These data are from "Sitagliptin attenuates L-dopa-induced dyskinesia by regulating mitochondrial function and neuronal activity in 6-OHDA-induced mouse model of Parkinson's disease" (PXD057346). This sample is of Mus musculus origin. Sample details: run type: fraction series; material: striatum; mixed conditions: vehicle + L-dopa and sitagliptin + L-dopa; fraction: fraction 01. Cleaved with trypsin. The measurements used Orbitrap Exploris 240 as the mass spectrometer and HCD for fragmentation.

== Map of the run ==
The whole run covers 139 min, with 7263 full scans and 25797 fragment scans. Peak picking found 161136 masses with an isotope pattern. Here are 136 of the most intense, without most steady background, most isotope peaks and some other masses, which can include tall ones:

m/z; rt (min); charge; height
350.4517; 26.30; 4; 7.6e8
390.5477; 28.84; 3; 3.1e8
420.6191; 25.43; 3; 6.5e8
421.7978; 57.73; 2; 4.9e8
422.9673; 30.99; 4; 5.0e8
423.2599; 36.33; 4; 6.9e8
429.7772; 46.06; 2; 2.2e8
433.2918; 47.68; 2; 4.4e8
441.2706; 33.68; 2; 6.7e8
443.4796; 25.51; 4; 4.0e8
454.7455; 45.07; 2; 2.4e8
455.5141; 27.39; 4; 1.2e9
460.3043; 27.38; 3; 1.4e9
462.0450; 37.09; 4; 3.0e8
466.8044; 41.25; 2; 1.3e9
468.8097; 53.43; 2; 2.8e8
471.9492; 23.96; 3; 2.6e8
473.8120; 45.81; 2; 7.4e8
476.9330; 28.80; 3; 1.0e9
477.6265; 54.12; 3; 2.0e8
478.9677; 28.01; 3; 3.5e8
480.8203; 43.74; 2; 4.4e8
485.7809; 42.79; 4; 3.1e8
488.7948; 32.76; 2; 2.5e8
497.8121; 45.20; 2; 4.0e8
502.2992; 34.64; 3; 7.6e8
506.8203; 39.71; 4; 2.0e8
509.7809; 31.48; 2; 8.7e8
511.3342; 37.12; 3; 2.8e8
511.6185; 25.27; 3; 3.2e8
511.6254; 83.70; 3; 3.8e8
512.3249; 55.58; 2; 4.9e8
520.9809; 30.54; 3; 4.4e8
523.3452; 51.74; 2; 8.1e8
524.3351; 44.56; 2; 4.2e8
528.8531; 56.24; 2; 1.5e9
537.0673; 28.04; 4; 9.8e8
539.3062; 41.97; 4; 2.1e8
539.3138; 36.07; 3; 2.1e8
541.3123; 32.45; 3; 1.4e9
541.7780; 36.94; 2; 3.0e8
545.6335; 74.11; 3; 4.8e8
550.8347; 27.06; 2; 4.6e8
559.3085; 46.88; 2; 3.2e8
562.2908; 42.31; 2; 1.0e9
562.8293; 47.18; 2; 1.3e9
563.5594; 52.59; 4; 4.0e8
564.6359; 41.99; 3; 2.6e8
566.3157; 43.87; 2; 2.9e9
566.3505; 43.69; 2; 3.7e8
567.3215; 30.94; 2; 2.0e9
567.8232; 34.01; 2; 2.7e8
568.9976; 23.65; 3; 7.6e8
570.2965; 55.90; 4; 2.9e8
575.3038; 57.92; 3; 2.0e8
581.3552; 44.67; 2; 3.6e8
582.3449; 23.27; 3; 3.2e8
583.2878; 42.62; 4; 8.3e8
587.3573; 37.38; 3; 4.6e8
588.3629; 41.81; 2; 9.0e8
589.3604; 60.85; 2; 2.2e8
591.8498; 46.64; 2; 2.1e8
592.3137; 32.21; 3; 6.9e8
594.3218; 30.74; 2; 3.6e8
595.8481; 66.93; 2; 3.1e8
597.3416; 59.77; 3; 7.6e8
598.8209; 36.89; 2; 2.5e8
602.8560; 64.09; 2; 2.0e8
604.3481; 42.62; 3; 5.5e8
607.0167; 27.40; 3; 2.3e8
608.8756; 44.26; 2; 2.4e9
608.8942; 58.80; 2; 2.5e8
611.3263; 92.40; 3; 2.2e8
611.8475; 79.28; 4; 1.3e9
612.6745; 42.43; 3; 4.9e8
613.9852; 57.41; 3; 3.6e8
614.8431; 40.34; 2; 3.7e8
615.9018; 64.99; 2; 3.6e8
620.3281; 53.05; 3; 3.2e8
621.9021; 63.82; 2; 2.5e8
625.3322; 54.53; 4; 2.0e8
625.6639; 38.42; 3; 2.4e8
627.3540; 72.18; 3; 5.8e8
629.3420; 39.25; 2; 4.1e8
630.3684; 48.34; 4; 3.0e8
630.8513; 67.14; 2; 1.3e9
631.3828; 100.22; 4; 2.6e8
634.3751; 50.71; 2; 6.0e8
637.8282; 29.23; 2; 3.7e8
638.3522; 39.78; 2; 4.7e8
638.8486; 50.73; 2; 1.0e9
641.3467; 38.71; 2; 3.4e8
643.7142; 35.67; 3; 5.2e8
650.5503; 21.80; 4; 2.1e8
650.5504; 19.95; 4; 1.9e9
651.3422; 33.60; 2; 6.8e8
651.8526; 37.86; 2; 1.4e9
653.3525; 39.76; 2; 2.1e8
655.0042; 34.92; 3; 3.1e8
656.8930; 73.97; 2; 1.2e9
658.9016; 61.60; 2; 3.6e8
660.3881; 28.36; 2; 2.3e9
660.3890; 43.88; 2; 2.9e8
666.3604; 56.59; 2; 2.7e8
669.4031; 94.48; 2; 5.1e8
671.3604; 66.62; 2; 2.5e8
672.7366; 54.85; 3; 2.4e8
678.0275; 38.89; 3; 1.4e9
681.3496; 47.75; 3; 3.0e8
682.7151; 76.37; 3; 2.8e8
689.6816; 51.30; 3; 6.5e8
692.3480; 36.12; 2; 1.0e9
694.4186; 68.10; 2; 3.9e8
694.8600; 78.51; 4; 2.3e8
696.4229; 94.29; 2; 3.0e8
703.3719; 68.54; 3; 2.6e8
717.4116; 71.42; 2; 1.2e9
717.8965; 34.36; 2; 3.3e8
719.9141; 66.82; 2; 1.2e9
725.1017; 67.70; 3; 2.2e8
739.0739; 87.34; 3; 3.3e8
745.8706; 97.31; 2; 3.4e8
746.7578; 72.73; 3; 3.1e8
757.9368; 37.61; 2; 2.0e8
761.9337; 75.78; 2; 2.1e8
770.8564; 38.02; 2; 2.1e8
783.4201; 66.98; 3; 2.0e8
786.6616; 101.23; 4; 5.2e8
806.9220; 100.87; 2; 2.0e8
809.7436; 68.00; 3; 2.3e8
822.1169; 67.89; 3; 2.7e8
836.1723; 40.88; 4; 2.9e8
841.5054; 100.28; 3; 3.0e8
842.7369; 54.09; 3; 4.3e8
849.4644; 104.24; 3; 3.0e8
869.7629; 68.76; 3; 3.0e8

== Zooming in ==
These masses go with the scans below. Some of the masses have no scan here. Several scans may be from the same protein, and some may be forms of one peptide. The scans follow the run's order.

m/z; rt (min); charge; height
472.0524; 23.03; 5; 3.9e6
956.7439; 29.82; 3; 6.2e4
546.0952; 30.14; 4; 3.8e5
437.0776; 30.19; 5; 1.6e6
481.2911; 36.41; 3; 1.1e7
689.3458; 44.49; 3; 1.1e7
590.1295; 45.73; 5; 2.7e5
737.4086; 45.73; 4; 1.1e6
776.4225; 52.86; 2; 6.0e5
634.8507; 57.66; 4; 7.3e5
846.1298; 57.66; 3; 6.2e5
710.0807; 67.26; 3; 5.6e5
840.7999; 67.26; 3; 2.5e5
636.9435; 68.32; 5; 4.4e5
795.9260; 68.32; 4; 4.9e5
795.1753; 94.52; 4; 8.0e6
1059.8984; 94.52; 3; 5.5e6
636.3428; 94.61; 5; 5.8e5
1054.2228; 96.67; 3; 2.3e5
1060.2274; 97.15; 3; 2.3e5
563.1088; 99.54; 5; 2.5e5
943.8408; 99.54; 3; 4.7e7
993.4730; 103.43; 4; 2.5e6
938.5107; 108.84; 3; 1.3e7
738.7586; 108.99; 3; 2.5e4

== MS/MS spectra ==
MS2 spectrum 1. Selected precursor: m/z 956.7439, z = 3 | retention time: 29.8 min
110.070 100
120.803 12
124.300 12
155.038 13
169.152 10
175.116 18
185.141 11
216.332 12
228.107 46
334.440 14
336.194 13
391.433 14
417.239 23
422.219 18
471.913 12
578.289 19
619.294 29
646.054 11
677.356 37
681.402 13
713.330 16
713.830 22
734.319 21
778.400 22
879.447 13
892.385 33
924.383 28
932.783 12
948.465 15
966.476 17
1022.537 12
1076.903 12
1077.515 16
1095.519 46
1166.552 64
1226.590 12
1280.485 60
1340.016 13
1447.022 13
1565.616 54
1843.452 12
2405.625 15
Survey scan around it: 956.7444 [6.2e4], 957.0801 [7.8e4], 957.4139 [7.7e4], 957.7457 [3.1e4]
Likeliest peptide: [TMT6plex]-SSSSVTTSEAHPSTPC[Carbamidomethyl]SSDDSDLER
Posterior probability: 0.99
Other candidates: n/a
Ion assignments: {"175.12": "y1 +R", "417.24": "y3 +LE", "619.29": "y5 +SD", "734.32": "y6 +D", "1280.49": "y11", "1565.62": "y14 +PST", "578.29": "b4", "677.36": "b5 +V", "778.40": "b6 +T", "879.45": "b7 +T", "966.48": "b8 +S", "1095.52": "b9 +E", "1166.55": "b10 +A", "948.47": "b8-H2O", "1077.52": "b9-H2O", "110.07": "immonium H"}

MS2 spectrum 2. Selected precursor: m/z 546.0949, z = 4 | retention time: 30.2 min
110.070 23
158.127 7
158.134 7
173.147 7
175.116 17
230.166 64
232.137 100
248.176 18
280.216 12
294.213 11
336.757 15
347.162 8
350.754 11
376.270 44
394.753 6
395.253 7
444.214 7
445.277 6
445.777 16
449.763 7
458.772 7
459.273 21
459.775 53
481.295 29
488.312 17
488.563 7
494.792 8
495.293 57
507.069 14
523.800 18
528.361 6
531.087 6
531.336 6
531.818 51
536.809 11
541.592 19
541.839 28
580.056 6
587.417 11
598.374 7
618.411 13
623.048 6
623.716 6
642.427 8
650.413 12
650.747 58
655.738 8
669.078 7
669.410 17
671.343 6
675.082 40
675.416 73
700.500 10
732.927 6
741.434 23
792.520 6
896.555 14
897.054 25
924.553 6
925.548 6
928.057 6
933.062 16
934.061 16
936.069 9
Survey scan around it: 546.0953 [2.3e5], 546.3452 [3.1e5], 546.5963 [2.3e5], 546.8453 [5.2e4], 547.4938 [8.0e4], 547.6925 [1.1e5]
Likeliest peptide: [TMT6plex]-K[TMT6plex]LPEK[TMT6plex]PK[TMT6plex]PN[Deamidated]GR
Posterior probability: 0.99
Other candidates: n/a
Ion assignments: {"175.12": "y1 +R", "232.14": "y2 +G", "347.16": "y3 +N[Deamidated]", "444.21": "y4 +P", "449.76": "y6++ +PK[TMT6plex]", "741.43": "y9++ +PEK[TMT6plex]", "587.42": "b1 +[TMT6plex]-K[TMT6plex]", "294.21": "b1++", "700.50": "b2 +L", "350.75": "b2++", "642.43": "b5++ +PEK[TMT6plex]", "580.06": "b7+++ +PK[TMT6plex]", "650.75": "b9+++ +PN[Deamidated]", "732.93": "y9-NH3++", "541.59": "precursor-H2O++++", "541.84": "precursor-NH3++++", "230.17": "intact tag"}

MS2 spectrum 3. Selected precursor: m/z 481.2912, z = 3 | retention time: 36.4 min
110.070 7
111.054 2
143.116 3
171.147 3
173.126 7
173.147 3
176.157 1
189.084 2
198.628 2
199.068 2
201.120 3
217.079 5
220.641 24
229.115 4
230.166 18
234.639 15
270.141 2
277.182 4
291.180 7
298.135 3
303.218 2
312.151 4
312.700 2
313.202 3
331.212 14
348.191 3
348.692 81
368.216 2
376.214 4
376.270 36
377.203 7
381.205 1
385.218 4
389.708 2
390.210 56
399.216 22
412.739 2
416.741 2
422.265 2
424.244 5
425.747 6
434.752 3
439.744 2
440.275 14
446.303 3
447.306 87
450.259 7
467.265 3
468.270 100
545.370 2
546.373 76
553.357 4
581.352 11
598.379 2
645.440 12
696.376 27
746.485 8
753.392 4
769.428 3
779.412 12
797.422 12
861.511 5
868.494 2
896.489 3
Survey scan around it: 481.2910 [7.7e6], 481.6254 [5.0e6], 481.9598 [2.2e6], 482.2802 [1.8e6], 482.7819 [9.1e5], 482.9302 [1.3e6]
Likeliest peptide: [TMT6plex]-THIN[Deamidated]TVVAK[TMT6plex]
Posterior probability: 0.99
Other candidates: n/a
Ion assignments: {"376.27": "y1 +K[TMT6plex]", "447.31": "y2 +A", "546.37": "y3 +V", "645.44": "y4 +V", "746.49": "y5 +T", "861.51": "y6 +N[Deamidated]", "331.21": "b1 +[TMT6plex]-T", "468.27": "b2 +H", "234.64": "b2++", "581.35": "b3 +I", "291.18": "b3++", "696.38": "b4 +N[Deamidated]", "348.69": "b4++", "797.42": "b5 +T", "399.22": "b5++", "896.49": "b6 +V", "450.26": "b2-H2O", "779.41": "b5-H2O", "390.21": "b5-H2O++", "439.74": "b6-H2O++", "303.22": "a1", "440.28": "a2", "553.36": "a3", "769.43": "a5", "868.49": "a6", "173.13": "internal TV-CO", "189.08": "internal N[Deamidated]T-CO", "199.07": "internal N[Deamidated]T-H2O", "201.12": "internal TV", "217.08": "internal N[Deamidated]T", "229.12": "internal IN[Deamidated]", "110.07": "immonium H", "230.17": "intact tag"}

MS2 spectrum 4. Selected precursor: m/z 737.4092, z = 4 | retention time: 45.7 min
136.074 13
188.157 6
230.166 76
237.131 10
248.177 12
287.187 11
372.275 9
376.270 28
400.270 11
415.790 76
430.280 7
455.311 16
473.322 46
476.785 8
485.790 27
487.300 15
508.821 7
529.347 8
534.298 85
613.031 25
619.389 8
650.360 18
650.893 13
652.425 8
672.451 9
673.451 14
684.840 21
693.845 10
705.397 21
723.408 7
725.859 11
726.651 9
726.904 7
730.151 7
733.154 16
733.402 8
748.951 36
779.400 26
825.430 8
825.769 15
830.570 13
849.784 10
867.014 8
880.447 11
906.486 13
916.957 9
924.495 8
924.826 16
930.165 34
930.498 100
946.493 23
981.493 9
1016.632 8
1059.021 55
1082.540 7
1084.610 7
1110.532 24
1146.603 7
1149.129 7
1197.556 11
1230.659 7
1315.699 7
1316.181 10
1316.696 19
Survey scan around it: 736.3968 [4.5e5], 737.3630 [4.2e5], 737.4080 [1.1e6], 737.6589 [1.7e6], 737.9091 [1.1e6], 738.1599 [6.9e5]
Likeliest peptide: [TMT6plex]-GLSYETTESPRPVGQVADK[TMT6plex]PK[TMT6plex]
Posterior probability: 0.99
Other candidates: n/a
Ion assignments: {"376.27": "y1 +K[TMT6plex]", "473.32": "y2 +P", "830.57": "y3 +K[TMT6plex]", "415.79": "y3++", "1016.63": "y5 +AD", "508.82": "y5++", "650.89": "y8++ +GQV", "748.95": "y10++ +PV", "613.03": "y13+++ +SPR", "1084.61": "y16++ +TTE", "723.41": "y16+++", "1149.13": "y17++ +E", "1230.66": "y18++ +Y", "849.78": "y19+++ +S", "287.19": "b1 +[TMT6plex]-G", "400.27": "b2 +L", "487.30": "b3 +S", "650.36": "b4 +Y", "779.40": "b5 +E", "880.45": "b6 +T", "981.49": "b7 +T", "1110.53": "b8 +E", "1197.56": "b9 +S", "725.86": "b11++ +PR", "1059.02": "b18++", "825.43": "b19+++ +K[TMT6plex]", "455.31": "y2-H2O", "867.01": "y12-NH3++", "372.28": "a2", "1082.54": "a8", "733.15": "precursor-NH3++++", "136.07": "immonium Y", "230.17": "intact tag", "733.40": "precursor-NH3++++ iso1", "825.77": "b19+++ iso1"}

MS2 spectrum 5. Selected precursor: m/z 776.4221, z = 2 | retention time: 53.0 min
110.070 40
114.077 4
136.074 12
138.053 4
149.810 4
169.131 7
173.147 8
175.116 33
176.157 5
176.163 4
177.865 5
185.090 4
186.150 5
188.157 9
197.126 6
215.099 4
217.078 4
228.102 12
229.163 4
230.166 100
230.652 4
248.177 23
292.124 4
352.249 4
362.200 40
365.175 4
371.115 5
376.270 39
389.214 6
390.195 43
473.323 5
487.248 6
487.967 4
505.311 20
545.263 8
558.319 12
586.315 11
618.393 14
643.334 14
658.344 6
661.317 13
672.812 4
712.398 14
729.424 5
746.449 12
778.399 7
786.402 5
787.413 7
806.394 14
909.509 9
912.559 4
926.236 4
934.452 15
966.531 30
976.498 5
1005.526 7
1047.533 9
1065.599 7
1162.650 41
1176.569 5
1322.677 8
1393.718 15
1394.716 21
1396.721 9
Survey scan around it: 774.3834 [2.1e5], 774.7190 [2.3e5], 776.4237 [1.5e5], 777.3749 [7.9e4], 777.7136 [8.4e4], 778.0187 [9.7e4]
Likeliest peptide: [TMT6plex]-C[Carbamidomethyl]PVGYQLEK[TMT6plex]
Posterior probability: 0.99
Other candidates: n/a
Ion assignments: {"376.27": "y1 +K[TMT6plex]", "505.31": "y2 +E", "618.39": "y3 +L", "746.45": "y4 +Q", "909.51": "y5 +Y", "966.53": "y6 +G", "1065.60": "y7 +V", "1162.65": "y8 +P", "390.20": "b1 +[TMT6plex]-C[Carbamidomethyl]", "487.25": "b2 +P", "586.32": "b3 +V", "643.33": "b4 +G", "806.39": "b5 +Y", "934.45": "b6 +Q", "1047.53": "b7 +L", "1176.57": "b8 +E", "729.42": "y4-NH3", "362.20": "a1", "558.32": "a3", "778.40": "a5", "169.13": "internal PV-CO", "197.13": "internal PV", "292.12": "internal YQ", "545.26": "internal PVGYQ", "658.34": "internal PVGYQL", "136.07": "immonium Y", "230.17": "intact tag"}

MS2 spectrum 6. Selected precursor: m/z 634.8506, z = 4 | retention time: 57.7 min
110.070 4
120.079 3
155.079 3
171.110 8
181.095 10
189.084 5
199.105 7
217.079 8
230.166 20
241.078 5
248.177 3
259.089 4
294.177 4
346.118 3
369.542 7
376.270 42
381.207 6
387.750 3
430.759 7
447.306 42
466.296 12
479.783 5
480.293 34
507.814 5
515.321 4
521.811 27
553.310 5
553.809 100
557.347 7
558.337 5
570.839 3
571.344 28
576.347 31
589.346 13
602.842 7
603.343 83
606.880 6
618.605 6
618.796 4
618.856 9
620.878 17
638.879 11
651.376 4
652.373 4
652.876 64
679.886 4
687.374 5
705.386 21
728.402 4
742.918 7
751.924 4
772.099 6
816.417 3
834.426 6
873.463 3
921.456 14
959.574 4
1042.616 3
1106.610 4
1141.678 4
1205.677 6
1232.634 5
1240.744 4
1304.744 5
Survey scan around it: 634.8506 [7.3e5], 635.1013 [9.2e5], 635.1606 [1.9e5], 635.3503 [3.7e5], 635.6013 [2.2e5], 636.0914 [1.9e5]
Likeliest peptide: [TMT6plex]-K[TMT6plex]GESVM[Oxidation]VVPTLSEEEAK[TMT6plex]
Posterior probability: 0.99
Other candidates: n/a
Ion assignments: {"376.27": "y1 +K[TMT6plex]", "447.31": "y2 +A", "576.35": "y3 +E", "705.39": "y4 +E", "834.43": "y5 +E", "921.46": "y6 +S", "1232.63": "y9 +PTL", "430.76": "b4++", "959.57": "b5 +V", "480.29": "b5++", "1106.61": "b6 +M[Oxidation]", "553.81": "b6++", "1205.68": "b7 +V", "603.34": "b7++", "1304.74": "b8 +V", "652.88": "b8++", "751.92": "b10++ +PT", "558.34": "y3-H2O", "687.37": "y4-H2O", "816.42": "y5-H2O", "1042.62": "b6-CH4SO", "1141.68": "b7-CH4SO", "1240.74": "b8-CH4SO", "742.92": "b10-H2O++", "171.11": "internal PT-CO", "181.10": "internal PT-H2O", "189.08": "internal ES-CO", "199.11": "internal PT", "217.08": "internal ES", "241.08": "internal EE-H2O", "259.09": "internal EE", "346.12": "internal SEE", "230.17": "intact tag"}

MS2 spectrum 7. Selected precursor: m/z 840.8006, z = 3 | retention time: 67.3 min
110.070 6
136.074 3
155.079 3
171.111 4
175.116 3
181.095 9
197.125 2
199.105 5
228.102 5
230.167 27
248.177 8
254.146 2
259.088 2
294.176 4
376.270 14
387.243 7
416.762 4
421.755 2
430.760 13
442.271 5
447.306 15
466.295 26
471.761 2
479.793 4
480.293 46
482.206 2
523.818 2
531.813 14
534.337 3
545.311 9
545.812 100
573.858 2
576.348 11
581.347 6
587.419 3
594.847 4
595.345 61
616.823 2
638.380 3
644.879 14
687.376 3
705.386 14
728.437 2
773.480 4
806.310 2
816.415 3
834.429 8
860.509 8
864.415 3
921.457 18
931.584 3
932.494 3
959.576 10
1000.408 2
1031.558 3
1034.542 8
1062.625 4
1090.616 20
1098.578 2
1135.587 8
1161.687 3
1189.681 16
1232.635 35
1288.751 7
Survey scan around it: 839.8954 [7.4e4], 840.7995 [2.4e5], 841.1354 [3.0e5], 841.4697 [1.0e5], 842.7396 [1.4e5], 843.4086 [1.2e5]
Compared with scan 6, the neutral mass is about 15.99 Da lighter. Shared peaks include scan 6's b5++, y1, y2, y3, y4, y5, y6 and y9. Moved by the same mass, divided by the ion's charge: that scan's b6 to 1090.62, b6++ to 545.81, b7 to 1189.68, b7++ to 595.35, b8 to 1288.75.
Likeliest peptide: [TMT6plex]-K[TMT6plex]GESVMVVPTLSEEEAK[TMT6plex]
Posterior probability: 0.99
Other candidates: n/a
Ion assignments: {"376.27": "y1 +K[TMT6plex]", "447.31": "y2 +A", "576.35": "y3 +E", "705.39": "y4 +E", "834.43": "y5 +E", "921.46": "y6 +S", "1034.54": "y7 +L", "1135.59": "y8 +T", "1232.64": "y9 +P", "616.82": "y9++", "587.42": "b1 +[TMT6plex]-K[TMT6plex]", "773.48": "b3 +GE", "387.24": "b3++", "860.51": "b4 +S", "430.76": "b4++", "959.58": "b5 +V", "480.29": "b5++", "1090.62": "b6 +M", "545.81": "b6++", "1189.68": "b7 +V", "595.35": "b7++", "1288.75": "b8 +V", "644.88": "b8++", "687.38": "y4-H2O", "816.42": "y5-H2O", "421.76": "b4-H2O++", "931.58": "a5", "1062.63": "a6", "1161.69": "a7", "171.11": "internal PT-CO", "181.10": "internal PT-H2O", "197.13": "internal VP", "199.11": "internal PT", "259.09": "internal EE", "230.17": "intact tag"}

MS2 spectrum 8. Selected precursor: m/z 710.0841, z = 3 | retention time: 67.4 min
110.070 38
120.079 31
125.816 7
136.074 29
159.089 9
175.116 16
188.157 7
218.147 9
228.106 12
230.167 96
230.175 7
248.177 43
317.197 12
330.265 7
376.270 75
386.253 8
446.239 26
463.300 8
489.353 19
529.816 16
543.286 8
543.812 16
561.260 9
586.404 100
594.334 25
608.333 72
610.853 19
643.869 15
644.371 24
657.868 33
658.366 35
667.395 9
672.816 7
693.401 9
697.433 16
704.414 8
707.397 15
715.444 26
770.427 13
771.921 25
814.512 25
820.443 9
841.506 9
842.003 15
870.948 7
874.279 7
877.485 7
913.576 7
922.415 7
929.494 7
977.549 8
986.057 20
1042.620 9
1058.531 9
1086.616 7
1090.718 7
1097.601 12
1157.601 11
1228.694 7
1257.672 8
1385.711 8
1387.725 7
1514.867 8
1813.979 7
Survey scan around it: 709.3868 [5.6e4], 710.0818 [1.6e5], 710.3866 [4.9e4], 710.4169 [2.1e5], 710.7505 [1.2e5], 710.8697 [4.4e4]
Likeliest peptide: [TMT6plex]-SEPK[TMT6plex]WEVVEPLK[TMT6plex]
Posterior probability: 0.99
Other candidates: n/a
Ion assignments: {"376.27": "y1 +K[TMT6plex]", "489.35": "y2 +L", "586.40": "y3 +P", "715.44": "y4 +E", "814.51": "y5 +V", "913.58": "y6 +V", "1042.62": "y7 +E", "1228.69": "y8 +W", "842.00": "y10++ +PK[TMT6plex]", "317.20": "b1 +[TMT6plex]-S", "446.24": "b2 +E", "543.29": "b3 +P", "1086.62": "b5 +K[TMT6plex]W", "543.81": "b5++", "608.33": "b6++ +E", "657.87": "b7++ +V", "707.40": "b8++ +V", "771.92": "b9++ +E", "820.44": "b10++ +P", "697.43": "y4-H2O", "770.43": "internal EPK[TMT6plex]W", "159.09": "immonium W", "230.17": "intact tag", "658.37": "b7++ iso1"}

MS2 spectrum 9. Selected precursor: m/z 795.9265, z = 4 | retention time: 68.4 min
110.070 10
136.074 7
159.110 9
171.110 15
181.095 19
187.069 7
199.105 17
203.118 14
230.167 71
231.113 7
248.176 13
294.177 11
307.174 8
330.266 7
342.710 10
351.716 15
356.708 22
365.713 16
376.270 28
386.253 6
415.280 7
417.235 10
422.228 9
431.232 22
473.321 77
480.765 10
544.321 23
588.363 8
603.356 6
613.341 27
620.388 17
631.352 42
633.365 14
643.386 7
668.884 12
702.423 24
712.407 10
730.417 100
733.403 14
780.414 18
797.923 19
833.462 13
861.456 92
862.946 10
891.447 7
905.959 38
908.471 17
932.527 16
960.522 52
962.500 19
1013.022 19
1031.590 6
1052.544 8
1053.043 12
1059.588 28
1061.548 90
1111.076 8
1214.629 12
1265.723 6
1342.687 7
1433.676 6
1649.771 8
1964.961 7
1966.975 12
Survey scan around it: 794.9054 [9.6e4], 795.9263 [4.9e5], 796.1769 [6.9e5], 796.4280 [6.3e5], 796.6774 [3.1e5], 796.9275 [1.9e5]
Likeliest peptide: K[TMT6plex]GESVMVVPTLSEEEAK[TMT6plex]QC[Carbamidomethyl]FPK[TMT6plex]
Posterior probability: 0.99
Other candidates: n/a
Ion assignments: {"376.27": "y1 +K[TMT6plex]", "473.32": "y2 +P", "620.39": "y3 +F", "780.41": "y4 +C[Carbamidomethyl]", "908.47": "y5 +Q", "1265.72": "y6 +K[TMT6plex]", "633.37": "y6++", "668.88": "y7++ +A", "733.40": "y8++ +E", "797.92": "y9++ +E", "905.96": "y11++ +SE", "962.50": "y12++ +L", "1013.02": "y13++ +T", "1061.55": "y14++ +P", "1111.08": "y15++ +V", "415.28": "b2 +K[TMT6plex]G", "544.32": "b3 +E", "631.35": "b4 +S", "730.42": "b5 +V", "365.71": "b5++", "861.46": "b6 +M", "431.23": "b6++", "960.52": "b7 +V", "480.77": "b7++", "1059.59": "b8 +V", "603.36": "y3-NH3", "891.45": "y5-NH3", "1052.54": "y14-H2O++", "1053.04": "y14-NH3++", "613.34": "b4-H2O", "307.17": "b4-H2O++", "712.41": "b5-H2O", "356.71": "b5-H2O++", "422.23": "b6-H2O++", "330.27": "a1", "702.42": "a5", "833.46": "a6", "932.53": "a7", "1031.59": "a8", "171.11": "internal PT-CO", "181.10": "internal PT-H2O", "187.07": "internal GE", "199.11": "internal PT", "203.12": "internal VM-CO", "231.11": "internal VM", "230.17": "intact tag"}

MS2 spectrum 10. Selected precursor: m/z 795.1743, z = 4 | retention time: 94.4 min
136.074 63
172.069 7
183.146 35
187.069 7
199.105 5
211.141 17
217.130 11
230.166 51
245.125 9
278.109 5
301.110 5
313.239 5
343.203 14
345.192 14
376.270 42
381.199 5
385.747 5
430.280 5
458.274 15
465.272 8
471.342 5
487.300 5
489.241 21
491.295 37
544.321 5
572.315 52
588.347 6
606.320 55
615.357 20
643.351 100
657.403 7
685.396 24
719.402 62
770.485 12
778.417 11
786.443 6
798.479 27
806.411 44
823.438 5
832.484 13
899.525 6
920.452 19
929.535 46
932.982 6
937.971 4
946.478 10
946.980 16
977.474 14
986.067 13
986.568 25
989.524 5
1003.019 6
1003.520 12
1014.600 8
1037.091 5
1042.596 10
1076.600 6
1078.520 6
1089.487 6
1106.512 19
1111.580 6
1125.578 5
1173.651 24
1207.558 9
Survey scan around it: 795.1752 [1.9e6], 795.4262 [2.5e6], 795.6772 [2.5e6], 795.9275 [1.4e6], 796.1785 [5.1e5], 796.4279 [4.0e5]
Likeliest peptide: [TMT6plex]-DINAYNGETPTEK[TMT6plex]LPFPIIDDK[TMT6plex]
Posterior probability: 0.99
Other candidates: n/a
Ion assignments: {"376.27": "y1 +K[TMT6plex]", "491.30": "y2 +D", "606.32": "y3 +D", "719.40": "y4 +I", "832.48": "y5 +I", "929.54": "y6 +P", "465.27": "y6++", "1076.60": "y7 +F", "1173.65": "y8 +P", "986.07": "y13++", "345.19": "b1 +[TMT6plex]-D", "458.27": "b2 +I", "572.32": "b3 +N", "643.35": "b4 +A", "806.41": "b5 +Y", "920.45": "b6 +N", "977.47": "b7 +G", "1106.51": "b8 +E", "1207.56": "b9 +T", "946.48": "b13++", "1003.02": "b14++ +L", "1089.49": "b8-NH3", "937.97": "b13-NH3++", "430.28": "a2", "544.32": "a3", "615.36": "a4", "778.42": "a5", "1078.52": "a8", "172.07": "internal NG", "183.15": "internal LP-CO", "187.07": "internal GE", "199.11": "internal TP", "211.14": "internal LP", "217.13": "internal PF-CO", "245.13": "internal PF", "278.11": "internal YN", "301.11": "internal NGE", "471.34": "internal K[TMT6plex]L", "487.30": "internal EK[TMT6plex]", "588.35": "internal TEK[TMT6plex]", "685.40": "internal PTEK[TMT6plex]", "798.48": "internal PTEK[TMT6plex]L", "136.07": "immonium Y", "230.17": "intact tag", "946.98": "b13++ iso1", "986.57": "y13++ iso1", "1003.52": "b14++ iso1"}

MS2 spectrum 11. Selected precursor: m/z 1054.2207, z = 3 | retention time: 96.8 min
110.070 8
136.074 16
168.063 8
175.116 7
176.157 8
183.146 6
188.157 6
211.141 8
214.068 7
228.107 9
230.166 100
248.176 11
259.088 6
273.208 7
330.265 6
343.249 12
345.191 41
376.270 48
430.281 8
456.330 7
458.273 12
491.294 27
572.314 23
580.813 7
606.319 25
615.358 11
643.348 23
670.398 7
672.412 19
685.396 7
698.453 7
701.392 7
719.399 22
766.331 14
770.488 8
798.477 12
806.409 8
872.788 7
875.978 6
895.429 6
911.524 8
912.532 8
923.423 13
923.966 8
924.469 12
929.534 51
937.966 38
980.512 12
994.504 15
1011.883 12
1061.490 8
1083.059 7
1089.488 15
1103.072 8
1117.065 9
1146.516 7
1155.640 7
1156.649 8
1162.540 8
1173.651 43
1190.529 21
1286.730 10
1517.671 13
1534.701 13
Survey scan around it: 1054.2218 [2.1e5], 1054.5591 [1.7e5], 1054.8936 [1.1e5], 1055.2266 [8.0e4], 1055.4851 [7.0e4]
Relative to scan 10, the neutral mass is about 17.03 Da lighter. Shared peaks include scan 10's b4, b5, y1, y2, y3, y4, y6 and y8. Moved by the same mass, divided by the ion's charge: that scan's b8 to 1089.49, b9 to 1190.53, b13++ to 937.97, b14++ to 994.50.
Likeliest peptide: [TMT6plex]-DINAYN[Ammonia-loss]GETPTEK[TMT6plex]LPFPIIDDK[TMT6plex]
Posterior probability: 0.70
Other candidates: other, probability 0.30
Ion assignments: {"376.27": "y1 +K[TMT6plex]", "491.29": "y2 +D", "606.32": "y3 +D", "719.40": "y4 +I", "929.53": "y6 +PI", "1173.65": "y8 +PF", "1286.73": "y9 +L", "345.19": "b1 +[TMT6plex]-D", "458.27": "b2 +I", "572.31": "b3 +N", "643.35": "b4 +A", "806.41": "b5 +Y", "1089.49": "b8 +N[Ammonia-loss]GE", "1190.53": "b9 +T", "1517.67": "b12 +PTE", "937.97": "b13++ +K[TMT6plex]", "994.50": "b14++ +L", "701.39": "y4-H2O", "911.52": "y6-H2O", "1155.64": "y8-H2O", "430.28": "a2", "615.36": "a4", "1061.49": "a8", "1162.54": "a9", "183.15": "internal LP-CO", "211.14": "internal LP", "685.40": "internal PTEK[TMT6plex]", "798.48": "internal PTEK[TMT6plex]L", "136.07": "immonium Y", "230.17": "intact tag", "912.53": "y6-H2O iso1", "1156.65": "y8-H2O iso1"}

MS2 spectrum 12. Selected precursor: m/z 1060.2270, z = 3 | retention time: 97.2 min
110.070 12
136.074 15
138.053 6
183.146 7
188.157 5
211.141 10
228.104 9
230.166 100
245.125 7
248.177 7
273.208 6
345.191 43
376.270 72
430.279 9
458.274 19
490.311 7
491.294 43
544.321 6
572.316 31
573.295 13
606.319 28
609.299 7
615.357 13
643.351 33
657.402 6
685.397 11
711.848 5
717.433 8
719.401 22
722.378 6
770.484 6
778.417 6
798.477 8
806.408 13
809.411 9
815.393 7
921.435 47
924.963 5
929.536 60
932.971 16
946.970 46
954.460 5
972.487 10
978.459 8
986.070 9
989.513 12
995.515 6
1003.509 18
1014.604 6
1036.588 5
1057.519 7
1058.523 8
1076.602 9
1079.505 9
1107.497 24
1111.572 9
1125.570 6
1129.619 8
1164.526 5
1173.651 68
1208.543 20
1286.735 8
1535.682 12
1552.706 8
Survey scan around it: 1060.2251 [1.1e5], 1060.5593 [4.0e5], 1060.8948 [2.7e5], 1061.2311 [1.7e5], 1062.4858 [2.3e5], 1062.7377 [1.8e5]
Against scan 10, this peptide measures about 0.99 Da heavier. The peaks in common include that scan's y1, y2, y3, y4, y6, y7, y8 and y13++. Moved by the same mass, divided by the ion's charge: scan 10's b6 to 921.44, b7 to 978.46, b8 to 1107.50, b9 to 1208.54, b13++ to 946.97.
Likeliest peptide: [TMT6plex]-DINAYN[Deamidated]GETPTEK[TMT6plex]LPFPIIDDK[TMT6plex]
Posterior probability: 0.99
Other candidates: n/a
Ion assignments: {"376.27": "y1 +K[TMT6plex]", "491.29": "y2 +D", "606.32": "y3 +D", "719.40": "y4 +I", "929.54": "y6 +PI", "1076.60": "y7 +F", "1173.65": "y8 +P", "1286.74": "y9 +L", "986.07": "y13++", "1036.59": "y14++ +T", "1129.62": "y16++ +GE", "345.19": "b1 +[TMT6plex]-D", "458.27": "b2 +I", "572.32": "b3 +N", "643.35": "b4 +A", "806.41": "b5 +Y", "921.44": "b6 +N[Deamidated]", "978.46": "b7 +G", "1107.50": "b8 +E", "1208.54": "b9 +T", "1535.68": "b12 +PTE", "946.97": "b13++ +K[TMT6plex]", "1003.51": "b14++ +L", "1125.57": "b16++ +PF", "430.28": "a2", "544.32": "a3", "615.36": "a4", "778.42": "a5", "1079.51": "a8", "183.15": "internal LP-CO", "211.14": "internal LP", "245.13": "internal PF", "685.40": "internal PTEK[TMT6plex]", "798.48": "internal PTEK[TMT6plex]L", "136.07": "immonium Y", "230.17": "intact tag"}

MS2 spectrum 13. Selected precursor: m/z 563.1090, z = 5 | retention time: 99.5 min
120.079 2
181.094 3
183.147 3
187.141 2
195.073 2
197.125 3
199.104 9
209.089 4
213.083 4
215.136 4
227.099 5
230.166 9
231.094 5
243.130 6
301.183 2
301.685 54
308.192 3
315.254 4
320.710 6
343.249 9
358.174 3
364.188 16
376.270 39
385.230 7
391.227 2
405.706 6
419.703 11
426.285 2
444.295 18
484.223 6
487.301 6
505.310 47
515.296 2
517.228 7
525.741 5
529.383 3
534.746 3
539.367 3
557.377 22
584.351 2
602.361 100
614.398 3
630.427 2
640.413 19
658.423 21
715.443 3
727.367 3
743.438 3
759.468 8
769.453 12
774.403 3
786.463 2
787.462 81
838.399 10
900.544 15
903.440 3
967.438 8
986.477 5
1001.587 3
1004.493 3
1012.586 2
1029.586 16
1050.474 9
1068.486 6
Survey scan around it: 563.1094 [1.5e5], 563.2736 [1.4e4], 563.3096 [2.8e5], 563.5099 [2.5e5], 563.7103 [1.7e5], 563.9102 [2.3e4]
Likeliest peptide: unidentified

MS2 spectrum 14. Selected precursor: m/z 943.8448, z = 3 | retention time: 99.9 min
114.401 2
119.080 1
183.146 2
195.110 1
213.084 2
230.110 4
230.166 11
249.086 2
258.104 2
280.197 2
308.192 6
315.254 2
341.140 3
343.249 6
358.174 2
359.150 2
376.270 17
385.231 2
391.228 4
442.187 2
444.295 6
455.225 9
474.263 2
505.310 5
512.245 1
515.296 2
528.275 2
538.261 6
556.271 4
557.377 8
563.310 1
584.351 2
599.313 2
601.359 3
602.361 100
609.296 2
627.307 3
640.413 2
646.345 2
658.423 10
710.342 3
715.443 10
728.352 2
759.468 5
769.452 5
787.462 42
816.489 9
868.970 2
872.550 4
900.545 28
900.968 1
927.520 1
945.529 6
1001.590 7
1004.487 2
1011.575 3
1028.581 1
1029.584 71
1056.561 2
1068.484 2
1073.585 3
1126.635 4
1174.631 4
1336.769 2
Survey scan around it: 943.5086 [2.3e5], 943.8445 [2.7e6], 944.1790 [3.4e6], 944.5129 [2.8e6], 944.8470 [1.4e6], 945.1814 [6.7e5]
Likeliest peptide: [TMT6plex]-ITLTEIEPPLM[Oxidation]TATQETIPEK[TMT6plex]
Posterior probability: 0.99
Other candidates: n/a
Ion assignments: {"376.27": "y1 +K[TMT6plex]", "505.31": "y2 +E", "602.36": "y3 +P", "715.44": "y4 +I", "816.49": "y5 +T", "945.53": "y6 +E", "1073.59": "y7 +Q", "1174.63": "y8 +T", "900.97": "y14++", "343.25": "b1 +[TMT6plex]-I", "444.30": "b2 +T", "557.38": "b3 +L", "658.42": "b4 +T", "787.46": "b5 +E", "900.55": "b6 +I", "1029.58": "b7 +E", "1126.64": "b8 +P", "1336.77": "b10 +PL", "584.35": "y3-H2O", "927.52": "y6-H2O", "1056.56": "y7-NH3", "868.97": "y14-CH4SO++", "640.41": "b4-H2O", "769.45": "b5-H2O", "1011.58": "b7-H2O", "315.25": "a1", "759.47": "a5", "872.55": "a6", "1001.59": "a7", "195.11": "internal PP", "230.11": "internal TQ", "249.09": "internal M[Oxidation]T", "258.10": "internal QE", "308.19": "internal PPL", "341.14": "internal TQE-H2O", "358.17": "internal PLM[Oxidation]", "359.15": "internal TQE", "455.23": "internal PPLM[Oxidation]", "556.27": "internal PPLM[Oxidation]T", "627.31": "internal PPLM[Oxidation]TA", "230.17": "intact tag"}

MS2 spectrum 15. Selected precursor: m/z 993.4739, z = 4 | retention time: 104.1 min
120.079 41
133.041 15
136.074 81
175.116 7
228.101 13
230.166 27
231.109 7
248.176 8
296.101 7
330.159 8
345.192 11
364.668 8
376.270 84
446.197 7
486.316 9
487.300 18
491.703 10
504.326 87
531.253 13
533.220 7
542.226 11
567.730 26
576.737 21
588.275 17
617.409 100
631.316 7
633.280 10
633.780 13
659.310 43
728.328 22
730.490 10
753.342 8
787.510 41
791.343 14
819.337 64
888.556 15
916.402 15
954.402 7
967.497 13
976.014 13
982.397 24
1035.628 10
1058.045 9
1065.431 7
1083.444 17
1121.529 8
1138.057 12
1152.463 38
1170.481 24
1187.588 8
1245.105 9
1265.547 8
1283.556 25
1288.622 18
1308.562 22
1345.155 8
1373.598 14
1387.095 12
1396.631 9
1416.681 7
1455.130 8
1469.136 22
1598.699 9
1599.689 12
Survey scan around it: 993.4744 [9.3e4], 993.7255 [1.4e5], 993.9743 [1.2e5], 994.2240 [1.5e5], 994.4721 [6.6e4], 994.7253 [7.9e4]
Likeliest peptide: [TMT6plex]-DGEGAC[Carbamidomethyl]YTSLISDVC[Carbamidomethyl]YPPREDSAYFTGILQK[TMT6plex]
Posterior probability: 0.99
Other candidates: n/a
Ion assignments: {"376.27": "y1 +K[TMT6plex]", "504.33": "y2 +Q", "617.41": "y3 +L", "730.49": "y4 +I", "787.51": "y5 +G", "888.56": "y6 +T", "1035.63": "y7 +F", "976.01": "y15++", "345.19": "b1 +[TMT6plex]-D", "531.25": "b3 +GE", "588.28": "b4 +G", "659.31": "b5 +A", "819.34": "b6 +C[Carbamidomethyl]", "982.40": "b7 +Y", "1083.44": "b8 +T", "1170.48": "b9 +S", "1283.56": "b10 +L", "1396.63": "b11 +I", "1598.70": "b13 +SD", "1387.10": "b23++", "486.32": "y2-H2O", "487.30": "y2-NH3", "967.50": "y15-NH3++", "1065.43": "b8-H2O", "1152.46": "b9-H2O", "1265.55": "b10-H2O", "631.32": "a5", "791.34": "a6", "954.40": "a7", "120.08": "immonium F", "133.04": "immonium C(cam)", "136.07": "immonium Y", "230.17": "intact tag", "1599.69": "b13 iso1"}

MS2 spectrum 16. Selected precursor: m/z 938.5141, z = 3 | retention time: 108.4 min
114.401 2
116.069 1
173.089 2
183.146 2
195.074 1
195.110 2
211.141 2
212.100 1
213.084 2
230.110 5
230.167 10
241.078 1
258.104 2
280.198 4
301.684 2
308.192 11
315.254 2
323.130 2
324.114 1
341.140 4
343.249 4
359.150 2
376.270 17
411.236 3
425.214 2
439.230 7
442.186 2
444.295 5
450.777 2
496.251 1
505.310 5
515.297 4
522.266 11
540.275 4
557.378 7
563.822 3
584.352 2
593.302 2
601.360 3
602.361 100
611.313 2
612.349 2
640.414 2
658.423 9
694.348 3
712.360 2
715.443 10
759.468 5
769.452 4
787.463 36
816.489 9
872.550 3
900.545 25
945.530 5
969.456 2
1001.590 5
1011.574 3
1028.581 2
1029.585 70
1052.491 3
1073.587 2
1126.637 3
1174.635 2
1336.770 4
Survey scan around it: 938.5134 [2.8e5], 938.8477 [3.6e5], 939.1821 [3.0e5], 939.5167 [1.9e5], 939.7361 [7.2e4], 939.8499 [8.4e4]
Against scan 14, this peptide measures about 15.99 Da lighter. Shared peaks include that scan's y1, y2, y3, y4, y5, y6, y7 and y8.
Likeliest peptide: [TMT6plex]-ITLTEIEPPLMTATQETIPEK[TMT6plex]
Posterior probability: 0.99
Other candidates: n/a
Ion assignments: {"376.27": "y1 +K[TMT6plex]", "505.31": "y2 +E", "602.36": "y3 +P", "301.68": "y3++", "715.44": "y4 +I", "816.49": "y5 +T", "945.53": "y6 +E", "1073.59": "y7 +Q", "1174.64": "y8 +T", "343.25": "b1 +[TMT6plex]-I", "444.30": "b2 +T", "557.38": "b3 +L", "658.42": "b4 +T", "787.46": "b5 +E", "900.55": "b6 +I", "1029.59": "b7 +E", "1126.64": "b8 +P", "1336.77": "b10 +PL", "584.35": "y3-H2O", "640.41": "b4-H2O", "769.45": "b5-H2O", "1011.57": "b7-H2O", "315.25": "a1", "759.47": "a5", "872.55": "a6", "1001.59": "a7", "173.09": "internal TA", "183.15": "internal PL-CO", "195.11": "internal PP", "211.14": "internal PL", "212.10": "internal TQ-H2O", "230.11": "internal TQ", "258.10": "internal QE", "308.19": "internal PPL", "341.14": "internal TQE-H2O", "359.15": "internal TQE", "439.23": "internal PPLM", "540.28": "internal PPLMT", "611.31": "internal PPLMTA", "230.17": "intact tag"}

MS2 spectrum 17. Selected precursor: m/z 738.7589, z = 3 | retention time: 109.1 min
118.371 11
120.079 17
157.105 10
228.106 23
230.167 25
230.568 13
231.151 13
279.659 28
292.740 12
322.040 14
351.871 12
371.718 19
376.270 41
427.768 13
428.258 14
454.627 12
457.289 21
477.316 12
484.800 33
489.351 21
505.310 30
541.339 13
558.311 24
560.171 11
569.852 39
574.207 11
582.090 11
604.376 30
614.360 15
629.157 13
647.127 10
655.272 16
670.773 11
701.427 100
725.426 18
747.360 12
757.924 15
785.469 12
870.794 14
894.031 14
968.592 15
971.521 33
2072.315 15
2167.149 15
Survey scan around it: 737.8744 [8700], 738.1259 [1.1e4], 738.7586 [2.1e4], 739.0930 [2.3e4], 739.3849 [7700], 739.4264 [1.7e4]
Likeliest peptide: [TMT6plex]-GRDLAILLGM[Oxidation]LDPVEK[TMT6plex]
Posterior probability: 0.99
Other candidates: n/a
Ion assignments: {"376.27": "y1 +K[TMT6plex]", "505.31": "y2 +E", "604.38": "y3 +V", "701.43": "y4 +P", "558.31": "b3 +[TMT6plex]-GRD", "279.66": "b3++", "371.72": "b5++ +LA", "428.26": "b6++ +I", "968.59": "b7 +L", "484.80": "b7++", "541.34": "b8++ +L", "569.85": "b9++ +G", "230.17": "intact tag"}

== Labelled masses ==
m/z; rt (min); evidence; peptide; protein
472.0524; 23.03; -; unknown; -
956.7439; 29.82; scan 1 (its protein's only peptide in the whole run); [TMT6plex]-SSSSVTTSEAHPSTPC[Carbamidomethyl]SSDDSDLER; Vasp (rests on one peptide)
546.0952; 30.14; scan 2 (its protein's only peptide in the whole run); [TMT6plex]-K[TMT6plex]LPEK[TMT6plex]PK[TMT6plex]PN[Deamidated]GR; Mtdh (rests on one peptide)
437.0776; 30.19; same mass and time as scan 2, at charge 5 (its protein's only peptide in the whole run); [TMT6plex]-K[TMT6plex]LPEK[TMT6plex]PK[TMT6plex]PN[Deamidated]GR; Mtdh (rests on one peptide)
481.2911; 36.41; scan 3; [TMT6plex]-THIN[Deamidated]TVVAK[TMT6plex]; Rtn1
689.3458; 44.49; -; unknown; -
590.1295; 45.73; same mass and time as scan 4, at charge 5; [TMT6plex]-GLSYETTESPRPVGQVADK[TMT6plex]PK[TMT6plex]; Rtn1
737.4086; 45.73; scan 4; [TMT6plex]-GLSYETTESPRPVGQVADK[TMT6plex]PK[TMT6plex]; Rtn1
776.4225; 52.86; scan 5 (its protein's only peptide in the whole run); [TMT6plex]-C[Carbamidomethyl]PVGYQLEK[TMT6plex]; Heg1 (rests on one peptide)
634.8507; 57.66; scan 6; [TMT6plex]-K[TMT6plex]GESVM[Oxidation]VVPTLSEEEAK[TMT6plex]; Prdx6
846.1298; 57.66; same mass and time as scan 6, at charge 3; [TMT6plex]-K[TMT6plex]GESVM[Oxidation]VVPTLSEEEAK[TMT6plex]; Prdx6
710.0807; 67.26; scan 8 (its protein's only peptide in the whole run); [TMT6plex]-SEPK[TMT6plex]WEVVEPLK[TMT6plex]; Pxk (rests on one peptide)
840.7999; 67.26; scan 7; [TMT6plex]-K[TMT6plex]GESVMVVPTLSEEEAK[TMT6plex]; Prdx6
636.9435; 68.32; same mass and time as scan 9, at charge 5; K[TMT6plex]GESVMVVPTLSEEEAK[TMT6plex]QC[Carbamidomethyl]FPK[TMT6plex]; Prdx6
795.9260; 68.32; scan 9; K[TMT6plex]GESVMVVPTLSEEEAK[TMT6plex]QC[Carbamidomethyl]FPK[TMT6plex]; Prdx6
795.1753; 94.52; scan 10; [TMT6plex]-DINAYNGETPTEK[TMT6plex]LPFPIIDDK[TMT6plex]; Prdx6
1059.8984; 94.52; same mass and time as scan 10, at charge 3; [TMT6plex]-DINAYNGETPTEK[TMT6plex]LPFPIIDDK[TMT6plex]; Prdx6
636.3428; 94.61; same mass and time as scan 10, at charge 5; [TMT6plex]-DINAYNGETPTEK[TMT6plex]LPFPIIDDK[TMT6plex]; Prdx6
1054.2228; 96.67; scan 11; [TMT6plex]-DINAYN[Ammonia-loss]GETPTEK[TMT6plex]LPFPIIDDK[TMT6plex] (uncertain); Prdx6, if the peptide is right
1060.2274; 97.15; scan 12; [TMT6plex]-DINAYN[Deamidated]GETPTEK[TMT6plex]LPFPIIDDK[TMT6plex]; Prdx6
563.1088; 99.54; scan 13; unknown; -
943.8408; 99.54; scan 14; [TMT6plex]-ITLTEIEPPLM[Oxidation]TATQETIPEK[TMT6plex]; Rtn1
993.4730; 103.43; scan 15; [TMT6plex]-DGEGAC[Carbamidomethyl]YTSLISDVC[Carbamidomethyl]YPPREDSAYFTGILQK[TMT6plex]; Rtn1
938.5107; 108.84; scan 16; [TMT6plex]-ITLTEIEPPLMTATQETIPEK[TMT6plex]; Rtn1
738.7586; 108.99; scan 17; [TMT6plex]-GRDLAILLGM[Oxidation]LDPVEK[TMT6plex]; Prdx6

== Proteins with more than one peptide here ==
- Scans 3, 4, 14, 15 and 16: 4 peptides of Reticulon-1 (Rtn1, Q8K0T0). These scans cover residues 99-129, 283-303, 365-385 and 759-767 of its 780 residues.
- Scans 6, 7, 9, 10, 12 and 17: 4 peptides of Peroxiredoxin-6 (Prdx6, O08709). These scans cover residues 85-122 and 183-204 of its 224 residues. Scan 11 may belong here too.